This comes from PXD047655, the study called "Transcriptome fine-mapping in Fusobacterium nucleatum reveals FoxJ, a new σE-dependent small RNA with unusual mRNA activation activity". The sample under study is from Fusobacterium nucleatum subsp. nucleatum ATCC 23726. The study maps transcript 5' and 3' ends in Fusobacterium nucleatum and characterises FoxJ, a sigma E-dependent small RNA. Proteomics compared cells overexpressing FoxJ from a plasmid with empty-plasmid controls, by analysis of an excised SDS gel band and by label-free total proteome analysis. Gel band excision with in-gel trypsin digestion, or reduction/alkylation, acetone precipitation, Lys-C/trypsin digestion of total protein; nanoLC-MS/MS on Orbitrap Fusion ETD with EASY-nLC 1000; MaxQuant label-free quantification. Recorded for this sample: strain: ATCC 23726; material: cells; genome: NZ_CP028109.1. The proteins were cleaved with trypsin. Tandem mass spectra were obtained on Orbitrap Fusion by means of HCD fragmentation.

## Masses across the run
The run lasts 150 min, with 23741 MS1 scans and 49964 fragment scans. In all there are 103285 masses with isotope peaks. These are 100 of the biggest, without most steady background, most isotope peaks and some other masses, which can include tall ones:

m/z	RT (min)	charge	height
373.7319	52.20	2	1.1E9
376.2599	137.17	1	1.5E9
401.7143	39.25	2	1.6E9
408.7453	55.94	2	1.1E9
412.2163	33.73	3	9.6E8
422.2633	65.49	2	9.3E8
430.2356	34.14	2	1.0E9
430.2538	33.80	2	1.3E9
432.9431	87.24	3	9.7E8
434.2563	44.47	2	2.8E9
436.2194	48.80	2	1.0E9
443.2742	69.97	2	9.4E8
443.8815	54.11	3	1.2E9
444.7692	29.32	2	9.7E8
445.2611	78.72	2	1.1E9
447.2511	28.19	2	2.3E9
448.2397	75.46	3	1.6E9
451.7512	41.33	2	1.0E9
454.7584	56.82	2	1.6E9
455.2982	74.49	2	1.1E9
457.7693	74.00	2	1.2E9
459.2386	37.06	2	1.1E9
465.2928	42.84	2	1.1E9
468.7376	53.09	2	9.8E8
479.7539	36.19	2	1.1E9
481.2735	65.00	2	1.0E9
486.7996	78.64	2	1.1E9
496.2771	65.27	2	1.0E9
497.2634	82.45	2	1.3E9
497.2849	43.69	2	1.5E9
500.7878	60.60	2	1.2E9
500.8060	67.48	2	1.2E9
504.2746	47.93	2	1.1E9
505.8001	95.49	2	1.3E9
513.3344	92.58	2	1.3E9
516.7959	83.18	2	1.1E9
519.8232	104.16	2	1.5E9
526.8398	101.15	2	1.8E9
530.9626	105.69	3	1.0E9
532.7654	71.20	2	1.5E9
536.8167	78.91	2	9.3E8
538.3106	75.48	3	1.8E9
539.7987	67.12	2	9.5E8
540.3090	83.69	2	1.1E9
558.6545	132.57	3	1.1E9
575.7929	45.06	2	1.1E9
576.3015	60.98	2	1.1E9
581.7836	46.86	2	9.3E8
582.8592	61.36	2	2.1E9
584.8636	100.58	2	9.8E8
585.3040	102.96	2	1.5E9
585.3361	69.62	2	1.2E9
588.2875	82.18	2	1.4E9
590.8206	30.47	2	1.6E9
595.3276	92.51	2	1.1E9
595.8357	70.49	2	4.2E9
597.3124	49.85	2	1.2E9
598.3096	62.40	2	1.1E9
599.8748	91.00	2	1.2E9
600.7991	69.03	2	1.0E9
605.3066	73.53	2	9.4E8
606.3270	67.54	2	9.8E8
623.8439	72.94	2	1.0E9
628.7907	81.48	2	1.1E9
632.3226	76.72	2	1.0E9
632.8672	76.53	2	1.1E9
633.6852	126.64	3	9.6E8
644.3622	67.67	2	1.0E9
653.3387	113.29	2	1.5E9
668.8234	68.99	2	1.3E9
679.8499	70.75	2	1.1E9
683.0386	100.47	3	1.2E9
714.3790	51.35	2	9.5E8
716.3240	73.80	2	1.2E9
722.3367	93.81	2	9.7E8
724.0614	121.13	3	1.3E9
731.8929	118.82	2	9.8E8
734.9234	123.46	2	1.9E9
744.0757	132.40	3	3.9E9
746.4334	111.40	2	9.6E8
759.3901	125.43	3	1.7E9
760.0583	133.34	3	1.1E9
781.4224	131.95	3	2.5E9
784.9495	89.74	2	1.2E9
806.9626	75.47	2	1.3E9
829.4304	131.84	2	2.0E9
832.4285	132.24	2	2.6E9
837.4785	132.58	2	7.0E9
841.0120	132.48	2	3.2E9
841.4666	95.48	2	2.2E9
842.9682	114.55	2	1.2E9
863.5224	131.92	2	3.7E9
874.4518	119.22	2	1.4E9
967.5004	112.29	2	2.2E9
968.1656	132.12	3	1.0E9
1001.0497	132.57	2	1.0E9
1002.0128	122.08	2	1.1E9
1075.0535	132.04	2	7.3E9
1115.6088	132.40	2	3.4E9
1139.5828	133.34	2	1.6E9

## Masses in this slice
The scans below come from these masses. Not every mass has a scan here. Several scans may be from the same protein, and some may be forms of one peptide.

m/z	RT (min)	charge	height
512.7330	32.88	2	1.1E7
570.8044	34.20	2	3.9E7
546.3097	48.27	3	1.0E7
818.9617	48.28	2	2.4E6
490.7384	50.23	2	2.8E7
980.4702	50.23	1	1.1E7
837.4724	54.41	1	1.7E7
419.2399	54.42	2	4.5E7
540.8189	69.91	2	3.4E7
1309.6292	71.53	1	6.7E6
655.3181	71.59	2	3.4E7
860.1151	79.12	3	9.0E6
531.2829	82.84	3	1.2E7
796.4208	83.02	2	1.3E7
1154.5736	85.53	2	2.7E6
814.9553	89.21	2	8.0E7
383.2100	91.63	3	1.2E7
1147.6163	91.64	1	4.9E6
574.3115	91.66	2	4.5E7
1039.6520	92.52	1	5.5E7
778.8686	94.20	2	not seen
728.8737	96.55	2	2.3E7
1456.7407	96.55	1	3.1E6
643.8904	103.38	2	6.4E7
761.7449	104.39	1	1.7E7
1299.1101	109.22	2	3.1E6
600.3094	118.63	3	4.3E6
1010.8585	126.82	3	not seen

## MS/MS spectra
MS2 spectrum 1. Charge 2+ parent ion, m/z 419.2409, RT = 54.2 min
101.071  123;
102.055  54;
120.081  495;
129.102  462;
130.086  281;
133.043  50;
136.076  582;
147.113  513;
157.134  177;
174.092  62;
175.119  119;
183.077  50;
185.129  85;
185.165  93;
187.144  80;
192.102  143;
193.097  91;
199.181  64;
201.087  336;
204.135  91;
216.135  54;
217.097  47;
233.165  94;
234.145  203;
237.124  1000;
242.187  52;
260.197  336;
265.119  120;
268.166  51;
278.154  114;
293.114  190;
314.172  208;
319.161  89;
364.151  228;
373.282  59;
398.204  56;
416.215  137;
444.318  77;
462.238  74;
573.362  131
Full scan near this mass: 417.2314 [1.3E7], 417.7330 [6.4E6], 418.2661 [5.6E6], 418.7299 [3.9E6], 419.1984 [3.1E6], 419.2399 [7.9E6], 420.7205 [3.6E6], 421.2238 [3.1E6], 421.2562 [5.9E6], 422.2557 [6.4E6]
Sequences that fit:
  TYEAIIK	confident, 99%
Peak labels:
  147.113 y1
  260.197 y2
  373.282 y3
  444.318 y4
  573.362 y5
  265.119 b2
  129.102 y1-H2O
  130.086 y1-NH3
  242.187 y2-H2O
  237.124 a2
  157.134 AI-CO internal
  183.077 EA-H2O internal
  185.129 AI internal
  201.087 EA internal
  293.114 YE internal
  314.172 EAI internal
  364.151 YEA internal
  102.055 immonium E
  136.076 immonium Y

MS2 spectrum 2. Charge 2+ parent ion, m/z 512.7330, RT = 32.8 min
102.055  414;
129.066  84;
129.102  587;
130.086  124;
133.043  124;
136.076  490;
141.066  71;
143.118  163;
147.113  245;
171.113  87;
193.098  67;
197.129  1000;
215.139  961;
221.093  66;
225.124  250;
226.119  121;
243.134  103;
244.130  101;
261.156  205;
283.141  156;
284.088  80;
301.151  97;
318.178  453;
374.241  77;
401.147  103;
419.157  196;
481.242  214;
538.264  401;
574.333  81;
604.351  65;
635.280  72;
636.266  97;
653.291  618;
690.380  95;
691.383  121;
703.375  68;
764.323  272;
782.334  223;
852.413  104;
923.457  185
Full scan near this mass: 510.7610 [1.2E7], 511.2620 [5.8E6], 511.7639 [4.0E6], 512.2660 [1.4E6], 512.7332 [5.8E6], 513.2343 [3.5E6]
Sequences that fit:
  ELEN(deam)GYGNK	confident, 99%
Peak labels:
  147.113 y1
  261.156 y2
  318.178 y3
  481.242 y4
  538.264 y5
  653.291 y6
  782.334 y7
  243.134 b2
  129.102 y1-H2O
  130.086 y1-NH3
  244.130 y2-NH3
  301.151 y3-NH3
  636.266 y6-NH3
  225.124 b2-H2O
  102.055 a1
  215.139 a2
  193.098 GY-CO internal
  221.093 GY internal
  136.076 immonium Y

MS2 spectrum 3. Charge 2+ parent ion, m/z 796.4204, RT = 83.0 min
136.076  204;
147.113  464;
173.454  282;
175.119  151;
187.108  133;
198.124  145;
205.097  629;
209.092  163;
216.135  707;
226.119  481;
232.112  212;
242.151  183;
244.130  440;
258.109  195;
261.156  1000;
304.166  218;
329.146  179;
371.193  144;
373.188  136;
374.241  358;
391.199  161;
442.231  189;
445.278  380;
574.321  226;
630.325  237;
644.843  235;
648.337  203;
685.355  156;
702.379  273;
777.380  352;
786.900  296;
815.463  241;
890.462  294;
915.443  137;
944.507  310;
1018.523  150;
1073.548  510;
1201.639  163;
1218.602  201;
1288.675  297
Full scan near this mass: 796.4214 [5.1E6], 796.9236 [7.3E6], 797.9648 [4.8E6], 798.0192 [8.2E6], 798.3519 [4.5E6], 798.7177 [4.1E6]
Sequences that fit:
  FGVSKEEIQEALNK	confident, 99%
Peak labels:
  147.113 y1
  261.156 y2
  374.241 y3
  445.278 y4
  574.321 y5
  702.379 y6
  815.463 y7
  944.507 y8
  1073.548 y9
  1201.639 y10
  1288.675 y11
  644.843 y11^2+
  205.097 b2
  304.166 b3
  391.199 b4
  648.337 b6
  777.380 b7
  890.462 b8
  1018.523 b9
  1218.602 b11
  244.130 y2-NH3
  685.355 y6-NH3
  373.188 b4-H2O
  630.325 b6-H2O
  187.108 VS internal
  198.124 SK-H2O internal
  216.135 SK internal
  242.151 IQ internal
  258.109 QE internal
  329.146 QEA internal
  371.193 EIQ internal
  442.231 IQEA internal

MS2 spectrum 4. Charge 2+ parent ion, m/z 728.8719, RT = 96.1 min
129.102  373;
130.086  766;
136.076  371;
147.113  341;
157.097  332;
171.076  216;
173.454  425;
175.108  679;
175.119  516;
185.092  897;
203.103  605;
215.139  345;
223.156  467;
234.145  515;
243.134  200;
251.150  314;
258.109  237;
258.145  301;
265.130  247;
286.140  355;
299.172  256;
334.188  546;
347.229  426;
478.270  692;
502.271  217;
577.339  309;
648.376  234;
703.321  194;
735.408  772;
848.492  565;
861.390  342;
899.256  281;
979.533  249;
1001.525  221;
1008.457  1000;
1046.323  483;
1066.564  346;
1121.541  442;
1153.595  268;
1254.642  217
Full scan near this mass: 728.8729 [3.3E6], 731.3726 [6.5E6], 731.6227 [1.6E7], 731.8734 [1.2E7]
Sequences that fit:
  TTTSSMLSAVMLSK	confident, 99%
Peak labels:
  147.113 y1
  234.145 y2
  347.229 y3
  478.270 y4
  577.339 y5
  648.376 y6
  735.408 y7
  848.492 y8
  979.533 y9
  1066.564 y10
  1153.595 y11
  1254.642 y12
  203.103 b2
  129.102 y1-H2O
  130.086 y1-NH3
  185.092 b2-H2O
  286.140 b3-H2O
  175.108 a2
  258.145 SAV internal

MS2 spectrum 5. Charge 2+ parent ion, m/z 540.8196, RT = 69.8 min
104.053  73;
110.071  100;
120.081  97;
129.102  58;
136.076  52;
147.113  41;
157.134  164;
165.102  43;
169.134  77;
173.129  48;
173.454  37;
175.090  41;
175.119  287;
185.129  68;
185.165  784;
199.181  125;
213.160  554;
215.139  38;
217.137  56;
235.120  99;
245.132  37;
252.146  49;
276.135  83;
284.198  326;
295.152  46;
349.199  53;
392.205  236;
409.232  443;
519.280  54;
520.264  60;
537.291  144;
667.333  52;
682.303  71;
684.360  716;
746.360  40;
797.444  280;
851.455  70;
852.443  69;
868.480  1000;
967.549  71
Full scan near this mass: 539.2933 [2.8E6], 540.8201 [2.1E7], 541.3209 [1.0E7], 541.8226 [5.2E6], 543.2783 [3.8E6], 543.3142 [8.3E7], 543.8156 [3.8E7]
Sequences that fit:
  LVAIFQPHR	confident, 99%
Peak labels:
  175.119 y1
  409.232 y3
  537.291 y4
  684.360 y5
  797.444 y6
  868.480 y7
  967.549 y8
  213.160 b2
  284.198 b3
  295.152 y2-NH3
  392.205 y3-NH3
  519.280 y4-H2O
  520.264 y4-NH3
  667.333 y5-NH3
  851.455 y7-NH3
  185.165 a2
  157.134 AI-CO internal
  185.129 AI internal
  235.120 PH internal
  276.135 FQ internal
  110.071 immonium H
  120.081 immonium F

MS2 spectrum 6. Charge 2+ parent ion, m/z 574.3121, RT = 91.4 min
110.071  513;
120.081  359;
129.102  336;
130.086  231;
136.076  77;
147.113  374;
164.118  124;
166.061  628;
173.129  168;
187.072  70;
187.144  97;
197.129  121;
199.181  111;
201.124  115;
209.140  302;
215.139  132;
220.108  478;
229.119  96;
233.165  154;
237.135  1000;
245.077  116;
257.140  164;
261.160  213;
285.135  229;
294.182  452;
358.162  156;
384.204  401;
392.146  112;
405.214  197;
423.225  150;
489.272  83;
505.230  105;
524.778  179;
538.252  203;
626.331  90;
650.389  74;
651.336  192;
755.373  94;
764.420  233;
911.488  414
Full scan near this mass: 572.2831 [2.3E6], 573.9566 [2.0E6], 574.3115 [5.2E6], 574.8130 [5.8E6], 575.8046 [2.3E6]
Sequences that fit:
  VHFLLDEFK	confident, 99%
Peak labels:
  147.113 y1
  294.182 y2
  423.225 y3
  538.252 y4
  651.336 y5
  764.420 y6
  911.488 y7
  524.778 y8^2+
  237.135 b2
  384.204 b3
  129.102 y1-H2O
  130.086 y1-NH3
  405.214 y3-H2O
  209.140 a2
  201.124 LD-CO internal
  229.119 LD internal
  233.165 FL-CO internal
  245.077 DE internal
  257.140 HF-CO internal
  261.160 FL internal
  285.135 HF internal
  358.162 LDE internal
  392.146 DEF internal
  489.272 FLLD internal
  505.230 LDEF internal
  110.071 immonium H
  120.081 immonium F

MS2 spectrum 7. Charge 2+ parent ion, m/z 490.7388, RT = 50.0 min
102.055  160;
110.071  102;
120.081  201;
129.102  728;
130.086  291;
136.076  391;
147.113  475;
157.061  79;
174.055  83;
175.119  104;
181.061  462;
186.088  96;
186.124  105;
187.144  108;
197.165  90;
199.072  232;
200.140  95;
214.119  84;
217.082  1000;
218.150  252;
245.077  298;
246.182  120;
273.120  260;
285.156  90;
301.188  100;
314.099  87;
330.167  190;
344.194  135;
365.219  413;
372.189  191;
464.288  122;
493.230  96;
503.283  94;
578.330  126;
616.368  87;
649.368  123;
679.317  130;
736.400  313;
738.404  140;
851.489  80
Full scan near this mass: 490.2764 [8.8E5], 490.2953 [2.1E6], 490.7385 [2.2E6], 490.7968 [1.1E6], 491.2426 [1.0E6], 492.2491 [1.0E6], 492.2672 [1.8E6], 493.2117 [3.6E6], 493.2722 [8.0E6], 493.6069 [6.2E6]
Sequences that fit:
  DESANVFAK	confident, 99%
Peak labels:
  147.113 y1
  218.150 y2
  365.219 y3
  464.288 y4
  578.330 y5
  649.368 y6
  736.400 y7
  245.077 b2
  129.102 y1-H2O
  130.086 y1-NH3
  200.140 y2-H2O
  314.099 b3-H2O
  217.082 a2
  186.088 AN internal
  186.124 NV-CO internal
  214.119 NV internal
  273.120 SAN internal
  285.156 ANV internal
  372.189 SANV internal
  102.055 immonium E
  120.081 immonium F

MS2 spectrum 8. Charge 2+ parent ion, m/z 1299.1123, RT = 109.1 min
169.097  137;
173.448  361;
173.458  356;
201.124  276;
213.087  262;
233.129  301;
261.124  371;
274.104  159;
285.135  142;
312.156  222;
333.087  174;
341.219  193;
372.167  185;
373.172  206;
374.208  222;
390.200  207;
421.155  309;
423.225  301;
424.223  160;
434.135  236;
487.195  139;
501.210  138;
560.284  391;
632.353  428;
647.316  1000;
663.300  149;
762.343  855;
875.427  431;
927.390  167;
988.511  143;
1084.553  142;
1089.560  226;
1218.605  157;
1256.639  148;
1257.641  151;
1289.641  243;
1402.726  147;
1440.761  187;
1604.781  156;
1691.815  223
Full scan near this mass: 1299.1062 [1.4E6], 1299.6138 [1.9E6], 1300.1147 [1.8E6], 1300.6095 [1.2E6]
Sequences that fit: no reliable match

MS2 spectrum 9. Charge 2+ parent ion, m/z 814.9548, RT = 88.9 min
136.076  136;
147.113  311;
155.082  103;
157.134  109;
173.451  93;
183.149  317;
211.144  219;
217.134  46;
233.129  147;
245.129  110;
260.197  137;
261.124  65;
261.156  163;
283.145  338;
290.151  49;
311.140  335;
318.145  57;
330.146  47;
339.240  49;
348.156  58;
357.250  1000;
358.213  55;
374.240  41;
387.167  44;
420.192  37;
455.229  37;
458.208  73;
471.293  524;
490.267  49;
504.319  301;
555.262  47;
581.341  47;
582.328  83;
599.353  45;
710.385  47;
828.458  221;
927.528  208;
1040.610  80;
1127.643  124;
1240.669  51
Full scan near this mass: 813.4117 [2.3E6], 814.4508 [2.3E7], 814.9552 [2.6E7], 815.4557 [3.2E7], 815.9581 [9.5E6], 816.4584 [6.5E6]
Sequences that fit:
  AIGPYSLVTQQPLGGK	confident, 99%
Peak labels:
  147.113 y1
  261.156 y3
  374.240 y4
  471.293 y5
  599.353 y6
  828.458 y8
  927.528 y9
  1040.610 y10
  1127.643 y11
  582.328 y6-NH3
  710.385 y7-NH3
  157.134 a2
  318.145 GPY internal
  330.146 PYS-H2O internal
  348.156 PYS internal
  455.229 TQQP internal
  136.076 immonium Y

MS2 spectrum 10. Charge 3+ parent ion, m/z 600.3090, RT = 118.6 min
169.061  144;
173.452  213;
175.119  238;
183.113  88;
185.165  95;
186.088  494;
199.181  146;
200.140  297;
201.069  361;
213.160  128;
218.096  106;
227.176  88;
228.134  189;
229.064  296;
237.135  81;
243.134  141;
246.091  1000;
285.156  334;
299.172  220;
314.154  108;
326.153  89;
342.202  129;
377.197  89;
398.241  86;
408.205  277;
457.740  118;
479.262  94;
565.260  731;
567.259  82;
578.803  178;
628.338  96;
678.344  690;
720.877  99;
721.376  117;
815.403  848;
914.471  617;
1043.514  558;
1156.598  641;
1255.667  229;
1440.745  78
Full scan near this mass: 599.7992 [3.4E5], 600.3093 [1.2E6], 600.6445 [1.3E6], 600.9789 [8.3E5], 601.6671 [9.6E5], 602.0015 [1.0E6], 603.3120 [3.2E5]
Sequences that fit:
  MNIGQVLEVHLGMAMR	confident, 99%
Peak labels:
  175.119 y1
  377.197 y3
  565.260 y5
  678.344 y6
  815.403 y7
  408.205 y7^2+
  914.471 y8
  457.740 y8^2+
  1043.514 y9
  1156.598 y10
  578.803 y10^2+
  1255.667 y11
  628.338 y11^2+
  1440.745 y13
  720.877 y13^2+
  246.091 b2
  229.064 b2-NH3
  218.096 a2
  185.165 VL-CO internal
  186.088 GQ internal
  200.140 NI-CO internal
  213.160 VL internal
  228.134 NI internal
  237.135 VH internal
  243.134 LE internal
  285.156 NIG internal
  299.172 IGQ internal
  342.202 VLE internal
  398.241 IGQV internal
  479.262 LEVH internal
  721.376 y13^2+ iso1

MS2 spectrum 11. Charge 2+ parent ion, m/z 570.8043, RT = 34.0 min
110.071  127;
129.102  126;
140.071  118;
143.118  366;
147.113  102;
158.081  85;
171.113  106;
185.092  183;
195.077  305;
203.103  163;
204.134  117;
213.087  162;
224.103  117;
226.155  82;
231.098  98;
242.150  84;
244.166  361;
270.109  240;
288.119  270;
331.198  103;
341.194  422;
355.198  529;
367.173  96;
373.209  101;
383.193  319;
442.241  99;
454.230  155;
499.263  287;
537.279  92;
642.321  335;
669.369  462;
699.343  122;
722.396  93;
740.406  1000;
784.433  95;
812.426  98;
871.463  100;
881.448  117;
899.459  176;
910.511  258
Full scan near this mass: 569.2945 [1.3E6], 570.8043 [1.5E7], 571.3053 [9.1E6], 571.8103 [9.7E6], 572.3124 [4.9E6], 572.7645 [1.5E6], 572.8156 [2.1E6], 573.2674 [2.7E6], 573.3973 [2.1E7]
Sequences that fit:
  ETGIAVAGTHGK	confident, 99%
Peak labels:
  147.113 y1
  204.134 y2
  341.194 y3
  442.241 y4
  499.263 y5
  669.369 y7
  740.406 y8
  910.511 y10
  231.098 b2
  288.119 b3
  129.102 y1-H2O
  722.396 y8-H2O
  213.087 b2-H2O
  270.109 b3-H2O
  383.193 b4-H2O
  454.230 b5-H2O
  203.103 a2
  143.118 GI-CO internal
  171.113 GI internal
  242.150 GIA internal
  367.173 AGTH internal
  110.071 immonium H

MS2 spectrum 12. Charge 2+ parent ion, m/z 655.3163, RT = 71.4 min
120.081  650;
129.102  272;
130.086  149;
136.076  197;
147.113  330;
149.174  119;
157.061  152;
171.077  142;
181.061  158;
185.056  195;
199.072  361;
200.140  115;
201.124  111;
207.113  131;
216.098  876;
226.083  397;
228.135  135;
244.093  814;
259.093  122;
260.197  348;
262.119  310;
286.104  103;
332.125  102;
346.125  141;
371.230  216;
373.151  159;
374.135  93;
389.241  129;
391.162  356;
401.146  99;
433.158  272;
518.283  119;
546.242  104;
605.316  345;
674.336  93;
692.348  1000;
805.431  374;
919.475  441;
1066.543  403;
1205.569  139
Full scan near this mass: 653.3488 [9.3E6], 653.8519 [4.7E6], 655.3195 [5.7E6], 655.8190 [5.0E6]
Sequences that fit:
  NEFNISSEELK	confident, 99%
Peak labels:
  147.113 y1
  260.197 y2
  389.241 y3
  518.283 y4
  605.316 y5
  692.348 y6
  805.431 y7
  919.475 y8
  1066.543 y9
  244.093 b2
  391.162 b3
  129.102 y1-H2O
  130.086 y1-NH3
  371.230 y3-H2O
  674.336 y6-H2O
  226.083 b2-H2O
  373.151 b3-H2O
  374.135 b3-NH3
  216.098 a2
  200.140 NI-CO internal
  201.124 IS internal
  228.135 NI internal
  259.093 EE internal
  262.119 FN internal
  346.125 SEE internal
  433.158 SSEE internal
  120.081 immonium F

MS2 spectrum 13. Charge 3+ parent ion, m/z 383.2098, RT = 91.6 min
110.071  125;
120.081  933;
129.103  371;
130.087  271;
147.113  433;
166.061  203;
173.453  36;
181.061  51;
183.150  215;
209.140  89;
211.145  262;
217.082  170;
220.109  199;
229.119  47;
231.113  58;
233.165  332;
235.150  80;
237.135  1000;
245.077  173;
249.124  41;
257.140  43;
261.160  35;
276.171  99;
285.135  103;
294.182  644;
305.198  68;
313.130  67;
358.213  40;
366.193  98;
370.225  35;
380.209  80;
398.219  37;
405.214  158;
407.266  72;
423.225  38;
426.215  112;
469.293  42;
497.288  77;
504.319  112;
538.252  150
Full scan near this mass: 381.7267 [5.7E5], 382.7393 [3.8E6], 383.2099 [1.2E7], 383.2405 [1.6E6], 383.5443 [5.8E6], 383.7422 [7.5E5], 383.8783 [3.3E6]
The same neutral mass as scan 6, at another charge and at about the same time. Recurring here: that scan's b2, y1, y2, y3 and y4.
Sequences that fit:
  VHFLLDEFK	confident, 99%
Peak labels:
  147.113 y1
  294.182 y2
  423.225 y3
  538.252 y4
  237.135 b2
  497.288 b4
  129.103 y1-H2O
  130.087 y1-NH3
  276.171 y2-H2O
  405.214 y3-H2O
  366.193 b3-H2O
  209.140 a2
  469.293 a4
  217.082 DE-CO internal
  229.119 LD internal
  233.165 FL-CO internal
  245.077 DE internal
  257.140 HF-CO internal
  261.160 FL internal
  285.135 HF internal
  398.219 HFL internal
  110.071 immonium H
  120.081 immonium F

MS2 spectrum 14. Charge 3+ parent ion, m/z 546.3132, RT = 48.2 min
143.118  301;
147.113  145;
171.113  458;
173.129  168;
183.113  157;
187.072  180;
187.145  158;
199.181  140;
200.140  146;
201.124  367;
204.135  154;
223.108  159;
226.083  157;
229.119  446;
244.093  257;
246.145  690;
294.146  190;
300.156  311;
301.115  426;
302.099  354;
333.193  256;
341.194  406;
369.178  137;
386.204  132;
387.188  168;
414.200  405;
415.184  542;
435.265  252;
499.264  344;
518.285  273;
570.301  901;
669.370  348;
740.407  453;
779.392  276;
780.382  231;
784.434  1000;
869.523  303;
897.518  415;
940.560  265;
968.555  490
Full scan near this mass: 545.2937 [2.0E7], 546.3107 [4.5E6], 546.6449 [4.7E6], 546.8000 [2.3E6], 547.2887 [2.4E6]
Compared with scan 11, the neutral mass is about 496.32 Da heavier. Shared peaks include that scan's y1, y2, y3, y5, y7 and y8. Moved by the same mass: that scan's b3 to 784.434 (b7 here).
Sequences that fit:
  LLNRETGIAVAGTHGK	probable, 90%
Peak labels:
  147.113 y1
  204.135 y2
  341.194 y3
  499.264 y5
  570.301 y6
  669.370 y7
  740.407 y8
  784.434 b7
  897.518 b8
  968.555 b9
  199.181 a2
  869.523 a8
  940.560 a9

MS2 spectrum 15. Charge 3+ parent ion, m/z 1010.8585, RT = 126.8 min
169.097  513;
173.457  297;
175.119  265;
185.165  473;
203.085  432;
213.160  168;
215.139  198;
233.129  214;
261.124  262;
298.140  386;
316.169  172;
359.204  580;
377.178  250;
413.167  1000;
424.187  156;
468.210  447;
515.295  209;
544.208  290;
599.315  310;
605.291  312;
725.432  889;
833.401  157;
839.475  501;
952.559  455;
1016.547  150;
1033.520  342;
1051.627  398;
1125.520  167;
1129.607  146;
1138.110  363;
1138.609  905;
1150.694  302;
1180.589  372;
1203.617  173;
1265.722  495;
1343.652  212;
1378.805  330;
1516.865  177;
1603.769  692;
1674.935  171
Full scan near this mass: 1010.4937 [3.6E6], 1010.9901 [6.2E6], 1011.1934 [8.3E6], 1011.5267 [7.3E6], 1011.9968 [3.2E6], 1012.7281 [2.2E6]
Sequences that fit:
  VLPAEDMPFLEDGTHLDVVLNPLGVPSR	probable, 90%
Peak labels:
  175.119 y1
  359.204 y3
  515.295 y5
  725.432 y7
  839.475 y8
  952.559 y9
  1051.627 y10
  1150.694 y11
  1265.722 y12
  1378.805 y13
  1138.110 y21^2+
  213.160 b2
  185.165 a2
  169.097 PA internal
  298.140 PAE internal
  413.167 PAED internal
  544.208 PAEDM internal
  1138.609 y21^2+ iso1

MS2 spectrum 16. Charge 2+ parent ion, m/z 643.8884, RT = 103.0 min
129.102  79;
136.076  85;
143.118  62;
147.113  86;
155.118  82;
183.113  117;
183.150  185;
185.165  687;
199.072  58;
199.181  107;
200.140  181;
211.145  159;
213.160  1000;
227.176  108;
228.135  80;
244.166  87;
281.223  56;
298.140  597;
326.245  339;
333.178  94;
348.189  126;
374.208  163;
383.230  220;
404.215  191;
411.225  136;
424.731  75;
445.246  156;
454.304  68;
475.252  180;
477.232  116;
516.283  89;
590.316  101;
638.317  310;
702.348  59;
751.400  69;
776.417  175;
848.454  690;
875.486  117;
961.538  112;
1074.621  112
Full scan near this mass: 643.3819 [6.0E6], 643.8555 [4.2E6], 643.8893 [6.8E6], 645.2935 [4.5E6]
Sequences that fit:
  VILLPIYAAGEK	confident, 99%
Peak labels:
  147.113 y1
  333.178 y3
  404.215 y4
  475.252 y5
  638.317 y6
  751.400 y7
  848.454 y8
  424.731 y8^2+
  961.538 y9
  1074.621 y10
  213.160 b2
  326.245 b3
  129.102 y1-H2O
  185.165 a2
  183.150 LP-CO internal
  199.181 IL-CO internal
  211.145 LP internal
  227.176 IL internal
  374.208 PIY internal
  445.246 PIYA internal
  516.283 PIYAA internal
  136.076 immonium Y

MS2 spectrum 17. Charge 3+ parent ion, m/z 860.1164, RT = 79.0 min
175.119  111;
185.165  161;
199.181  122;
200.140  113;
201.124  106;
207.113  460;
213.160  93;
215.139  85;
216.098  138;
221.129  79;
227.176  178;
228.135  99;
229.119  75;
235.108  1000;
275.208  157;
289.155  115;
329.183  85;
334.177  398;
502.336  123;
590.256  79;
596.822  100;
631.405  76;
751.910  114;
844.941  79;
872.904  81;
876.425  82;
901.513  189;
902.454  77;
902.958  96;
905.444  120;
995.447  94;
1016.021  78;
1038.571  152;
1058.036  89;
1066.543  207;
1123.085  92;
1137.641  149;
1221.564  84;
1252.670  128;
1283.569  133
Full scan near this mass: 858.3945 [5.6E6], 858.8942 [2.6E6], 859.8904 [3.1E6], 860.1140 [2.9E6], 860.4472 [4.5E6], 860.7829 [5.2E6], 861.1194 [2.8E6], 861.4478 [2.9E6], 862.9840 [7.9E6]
Sequences that fit:
  YAVITNIDADHLDVHGNLDNIKK	confident, 99%
Peak labels:
  275.208 y2
  502.336 y4
  901.513 y8
  1038.571 y9
  1137.641 y10
  1252.670 y11
  751.910 y13^2+
  844.941 y15^2+
  902.454 y16^2+
  1016.021 y18^2+
  1066.543 y19^2+
  1123.085 y20^2+
  235.108 b2
  334.177 b3
  1058.036 y19-NH3^2+
  207.113 a2
  185.165 VI-CO internal
  200.140 NI-CO internal
  201.124 ID-CO internal
  213.160 VI internal
  215.139 IT internal
  216.098 TN internal
  228.135 NI internal
  229.119 ID internal
  329.183 ITN internal
  902.958 y16^2+ iso1

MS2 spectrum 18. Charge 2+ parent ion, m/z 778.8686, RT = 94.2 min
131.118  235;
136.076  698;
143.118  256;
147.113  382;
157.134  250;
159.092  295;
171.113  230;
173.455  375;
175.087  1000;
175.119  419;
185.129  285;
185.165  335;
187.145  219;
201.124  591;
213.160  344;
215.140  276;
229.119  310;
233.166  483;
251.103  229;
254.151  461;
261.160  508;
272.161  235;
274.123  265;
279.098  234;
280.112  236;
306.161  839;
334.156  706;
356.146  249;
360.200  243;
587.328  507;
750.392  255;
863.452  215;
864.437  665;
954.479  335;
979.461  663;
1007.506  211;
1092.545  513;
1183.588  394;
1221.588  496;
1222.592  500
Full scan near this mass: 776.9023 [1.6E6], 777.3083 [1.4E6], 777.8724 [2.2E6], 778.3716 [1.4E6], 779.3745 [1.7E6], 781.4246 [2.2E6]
Sequences that fit:
  IC(cam)FEGSPEEIFTK	probable, 90%
Peak labels:
  147.113 y1
  863.452 y7
  1007.506 y9
  274.123 b2
Further peaks fit a co-eluting peptide: FWEIDNYGGIGQR, charge 2, m/z 777.87; its peaks: y1 175.119, b2 334.156, y3 360.200, y6 587.328, y7 750.392, y8 864.437, y9 979.461, y10 1092.545, y11 1221.588

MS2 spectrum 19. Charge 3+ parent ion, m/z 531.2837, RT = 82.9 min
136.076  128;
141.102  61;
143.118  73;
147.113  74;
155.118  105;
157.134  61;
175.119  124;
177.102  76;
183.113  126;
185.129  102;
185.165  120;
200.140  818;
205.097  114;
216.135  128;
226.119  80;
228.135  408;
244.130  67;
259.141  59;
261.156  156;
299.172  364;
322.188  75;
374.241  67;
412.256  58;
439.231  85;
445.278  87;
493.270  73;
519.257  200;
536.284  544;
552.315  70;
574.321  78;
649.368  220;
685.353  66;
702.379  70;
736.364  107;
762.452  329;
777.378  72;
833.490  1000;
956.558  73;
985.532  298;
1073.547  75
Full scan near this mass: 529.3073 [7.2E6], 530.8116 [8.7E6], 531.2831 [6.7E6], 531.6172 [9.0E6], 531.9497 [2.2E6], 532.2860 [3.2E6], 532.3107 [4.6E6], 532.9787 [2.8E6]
The same neutral mass as scan 3, at another charge and at about the same time. The peaks in common include scan 3's b7, y1, y2, y3, y4, y5, y6 and y9.
Sequences that fit:
  FGVSKEEIQEALNK	probable, 90%
Peak labels:
  147.113 y1
  261.156 y2
  374.241 y3
  445.278 y4
  574.321 y5
  702.379 y6
  1073.547 y9
  205.097 b2
  777.378 b7
  244.130 y2-NH3
  685.353 y6-NH3
  177.102 a2

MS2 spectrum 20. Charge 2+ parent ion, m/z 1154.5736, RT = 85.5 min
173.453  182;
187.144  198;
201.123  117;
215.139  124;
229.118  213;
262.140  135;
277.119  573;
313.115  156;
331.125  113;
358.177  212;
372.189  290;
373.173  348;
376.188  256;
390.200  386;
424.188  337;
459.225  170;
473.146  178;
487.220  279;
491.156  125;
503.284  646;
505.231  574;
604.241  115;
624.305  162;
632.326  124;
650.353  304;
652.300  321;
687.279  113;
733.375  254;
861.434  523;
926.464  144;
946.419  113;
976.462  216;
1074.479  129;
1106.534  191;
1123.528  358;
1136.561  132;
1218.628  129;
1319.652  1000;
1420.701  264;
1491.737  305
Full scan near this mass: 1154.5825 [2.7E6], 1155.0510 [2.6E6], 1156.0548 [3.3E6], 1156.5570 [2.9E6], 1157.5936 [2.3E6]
Sequences that fit:
  TLNGGTC(cam)IATPVFDGATEEQVK	probable, 90%
Peak labels:
  503.284 y4
  632.326 y5
  733.375 y6
  861.434 y8
  976.462 y9
  1123.528 y10
  1319.652 y12
  1420.701 y13
  1491.737 y14
  215.139 b2
  687.279 b7-NH3
  187.144 a2
  459.225 PVFD internal

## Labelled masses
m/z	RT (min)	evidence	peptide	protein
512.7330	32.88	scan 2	ELEN(deam)GYGNK	murC
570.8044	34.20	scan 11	ETGIAVAGTHGK	murC
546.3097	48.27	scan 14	LLNRETGIAVAGTHGK	murC
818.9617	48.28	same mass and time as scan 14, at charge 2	LLNRETGIAVAGTHGK	murC
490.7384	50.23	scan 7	DESANVFAK	a variant or close relative of murC
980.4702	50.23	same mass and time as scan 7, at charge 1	DESANVFAK	a variant or close relative of murC
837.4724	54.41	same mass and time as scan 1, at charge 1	TYEAIIK	rpoB
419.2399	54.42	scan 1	TYEAIIK	rpoB
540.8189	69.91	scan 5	LVAIFQPHR	murC
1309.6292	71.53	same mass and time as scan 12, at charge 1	NEFNISSEELK	murC
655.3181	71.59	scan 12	NEFNISSEELK	murC
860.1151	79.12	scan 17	YAVITNIDADHLDVHGNLDNIKK	murC
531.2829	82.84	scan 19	FGVSKEEIQEALNK	murC
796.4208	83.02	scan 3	FGVSKEEIQEALNK	murC
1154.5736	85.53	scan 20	TLNGGTC(cam)IATPVFDGATEEQVK	rpoB
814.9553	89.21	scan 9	AIGPYSLVTQQPLGGK	rpoB
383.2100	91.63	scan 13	VHFLLDEFK	murC
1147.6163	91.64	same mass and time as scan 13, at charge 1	VHFLLDEFK	murC
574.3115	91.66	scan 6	VHFLLDEFK	murC
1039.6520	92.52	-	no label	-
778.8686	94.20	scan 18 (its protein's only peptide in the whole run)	IC(cam)FEGSPEEIFTK	ABC transporter, ATP-binding protein (D5REC3) (rests on one peptide)
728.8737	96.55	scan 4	TTTSSMLSAVMLSK	murC
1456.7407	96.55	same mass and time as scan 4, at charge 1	TTTSSMLSAVMLSK	murC
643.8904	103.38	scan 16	VILLPIYAAGEK	murC
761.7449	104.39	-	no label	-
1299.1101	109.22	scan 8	no label	-
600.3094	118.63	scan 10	MNIGQVLEVHLGMAMR	rpoB
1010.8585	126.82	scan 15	VLPAEDMPFLEDGTHLDVVLNPLGVPSR	rpoB

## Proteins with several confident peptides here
- Scans 1, 9, 10, 15 and 20: 5 peptides of DNA-directed RNA polymerase subunit beta (rpoB, Q8RHI6). These scans cover residues 930-995, 1046-1061 and 1103-1109 of its 1184 residues.
- Scans 2, 3, 4, 5, 6, 7, 11, 12, 13, 14, 16, 17 and 19: 11 peptides of UDP-N-acetylmuramate--L-alanine ligase (murC, Q8RDQ2) or of its close relatives.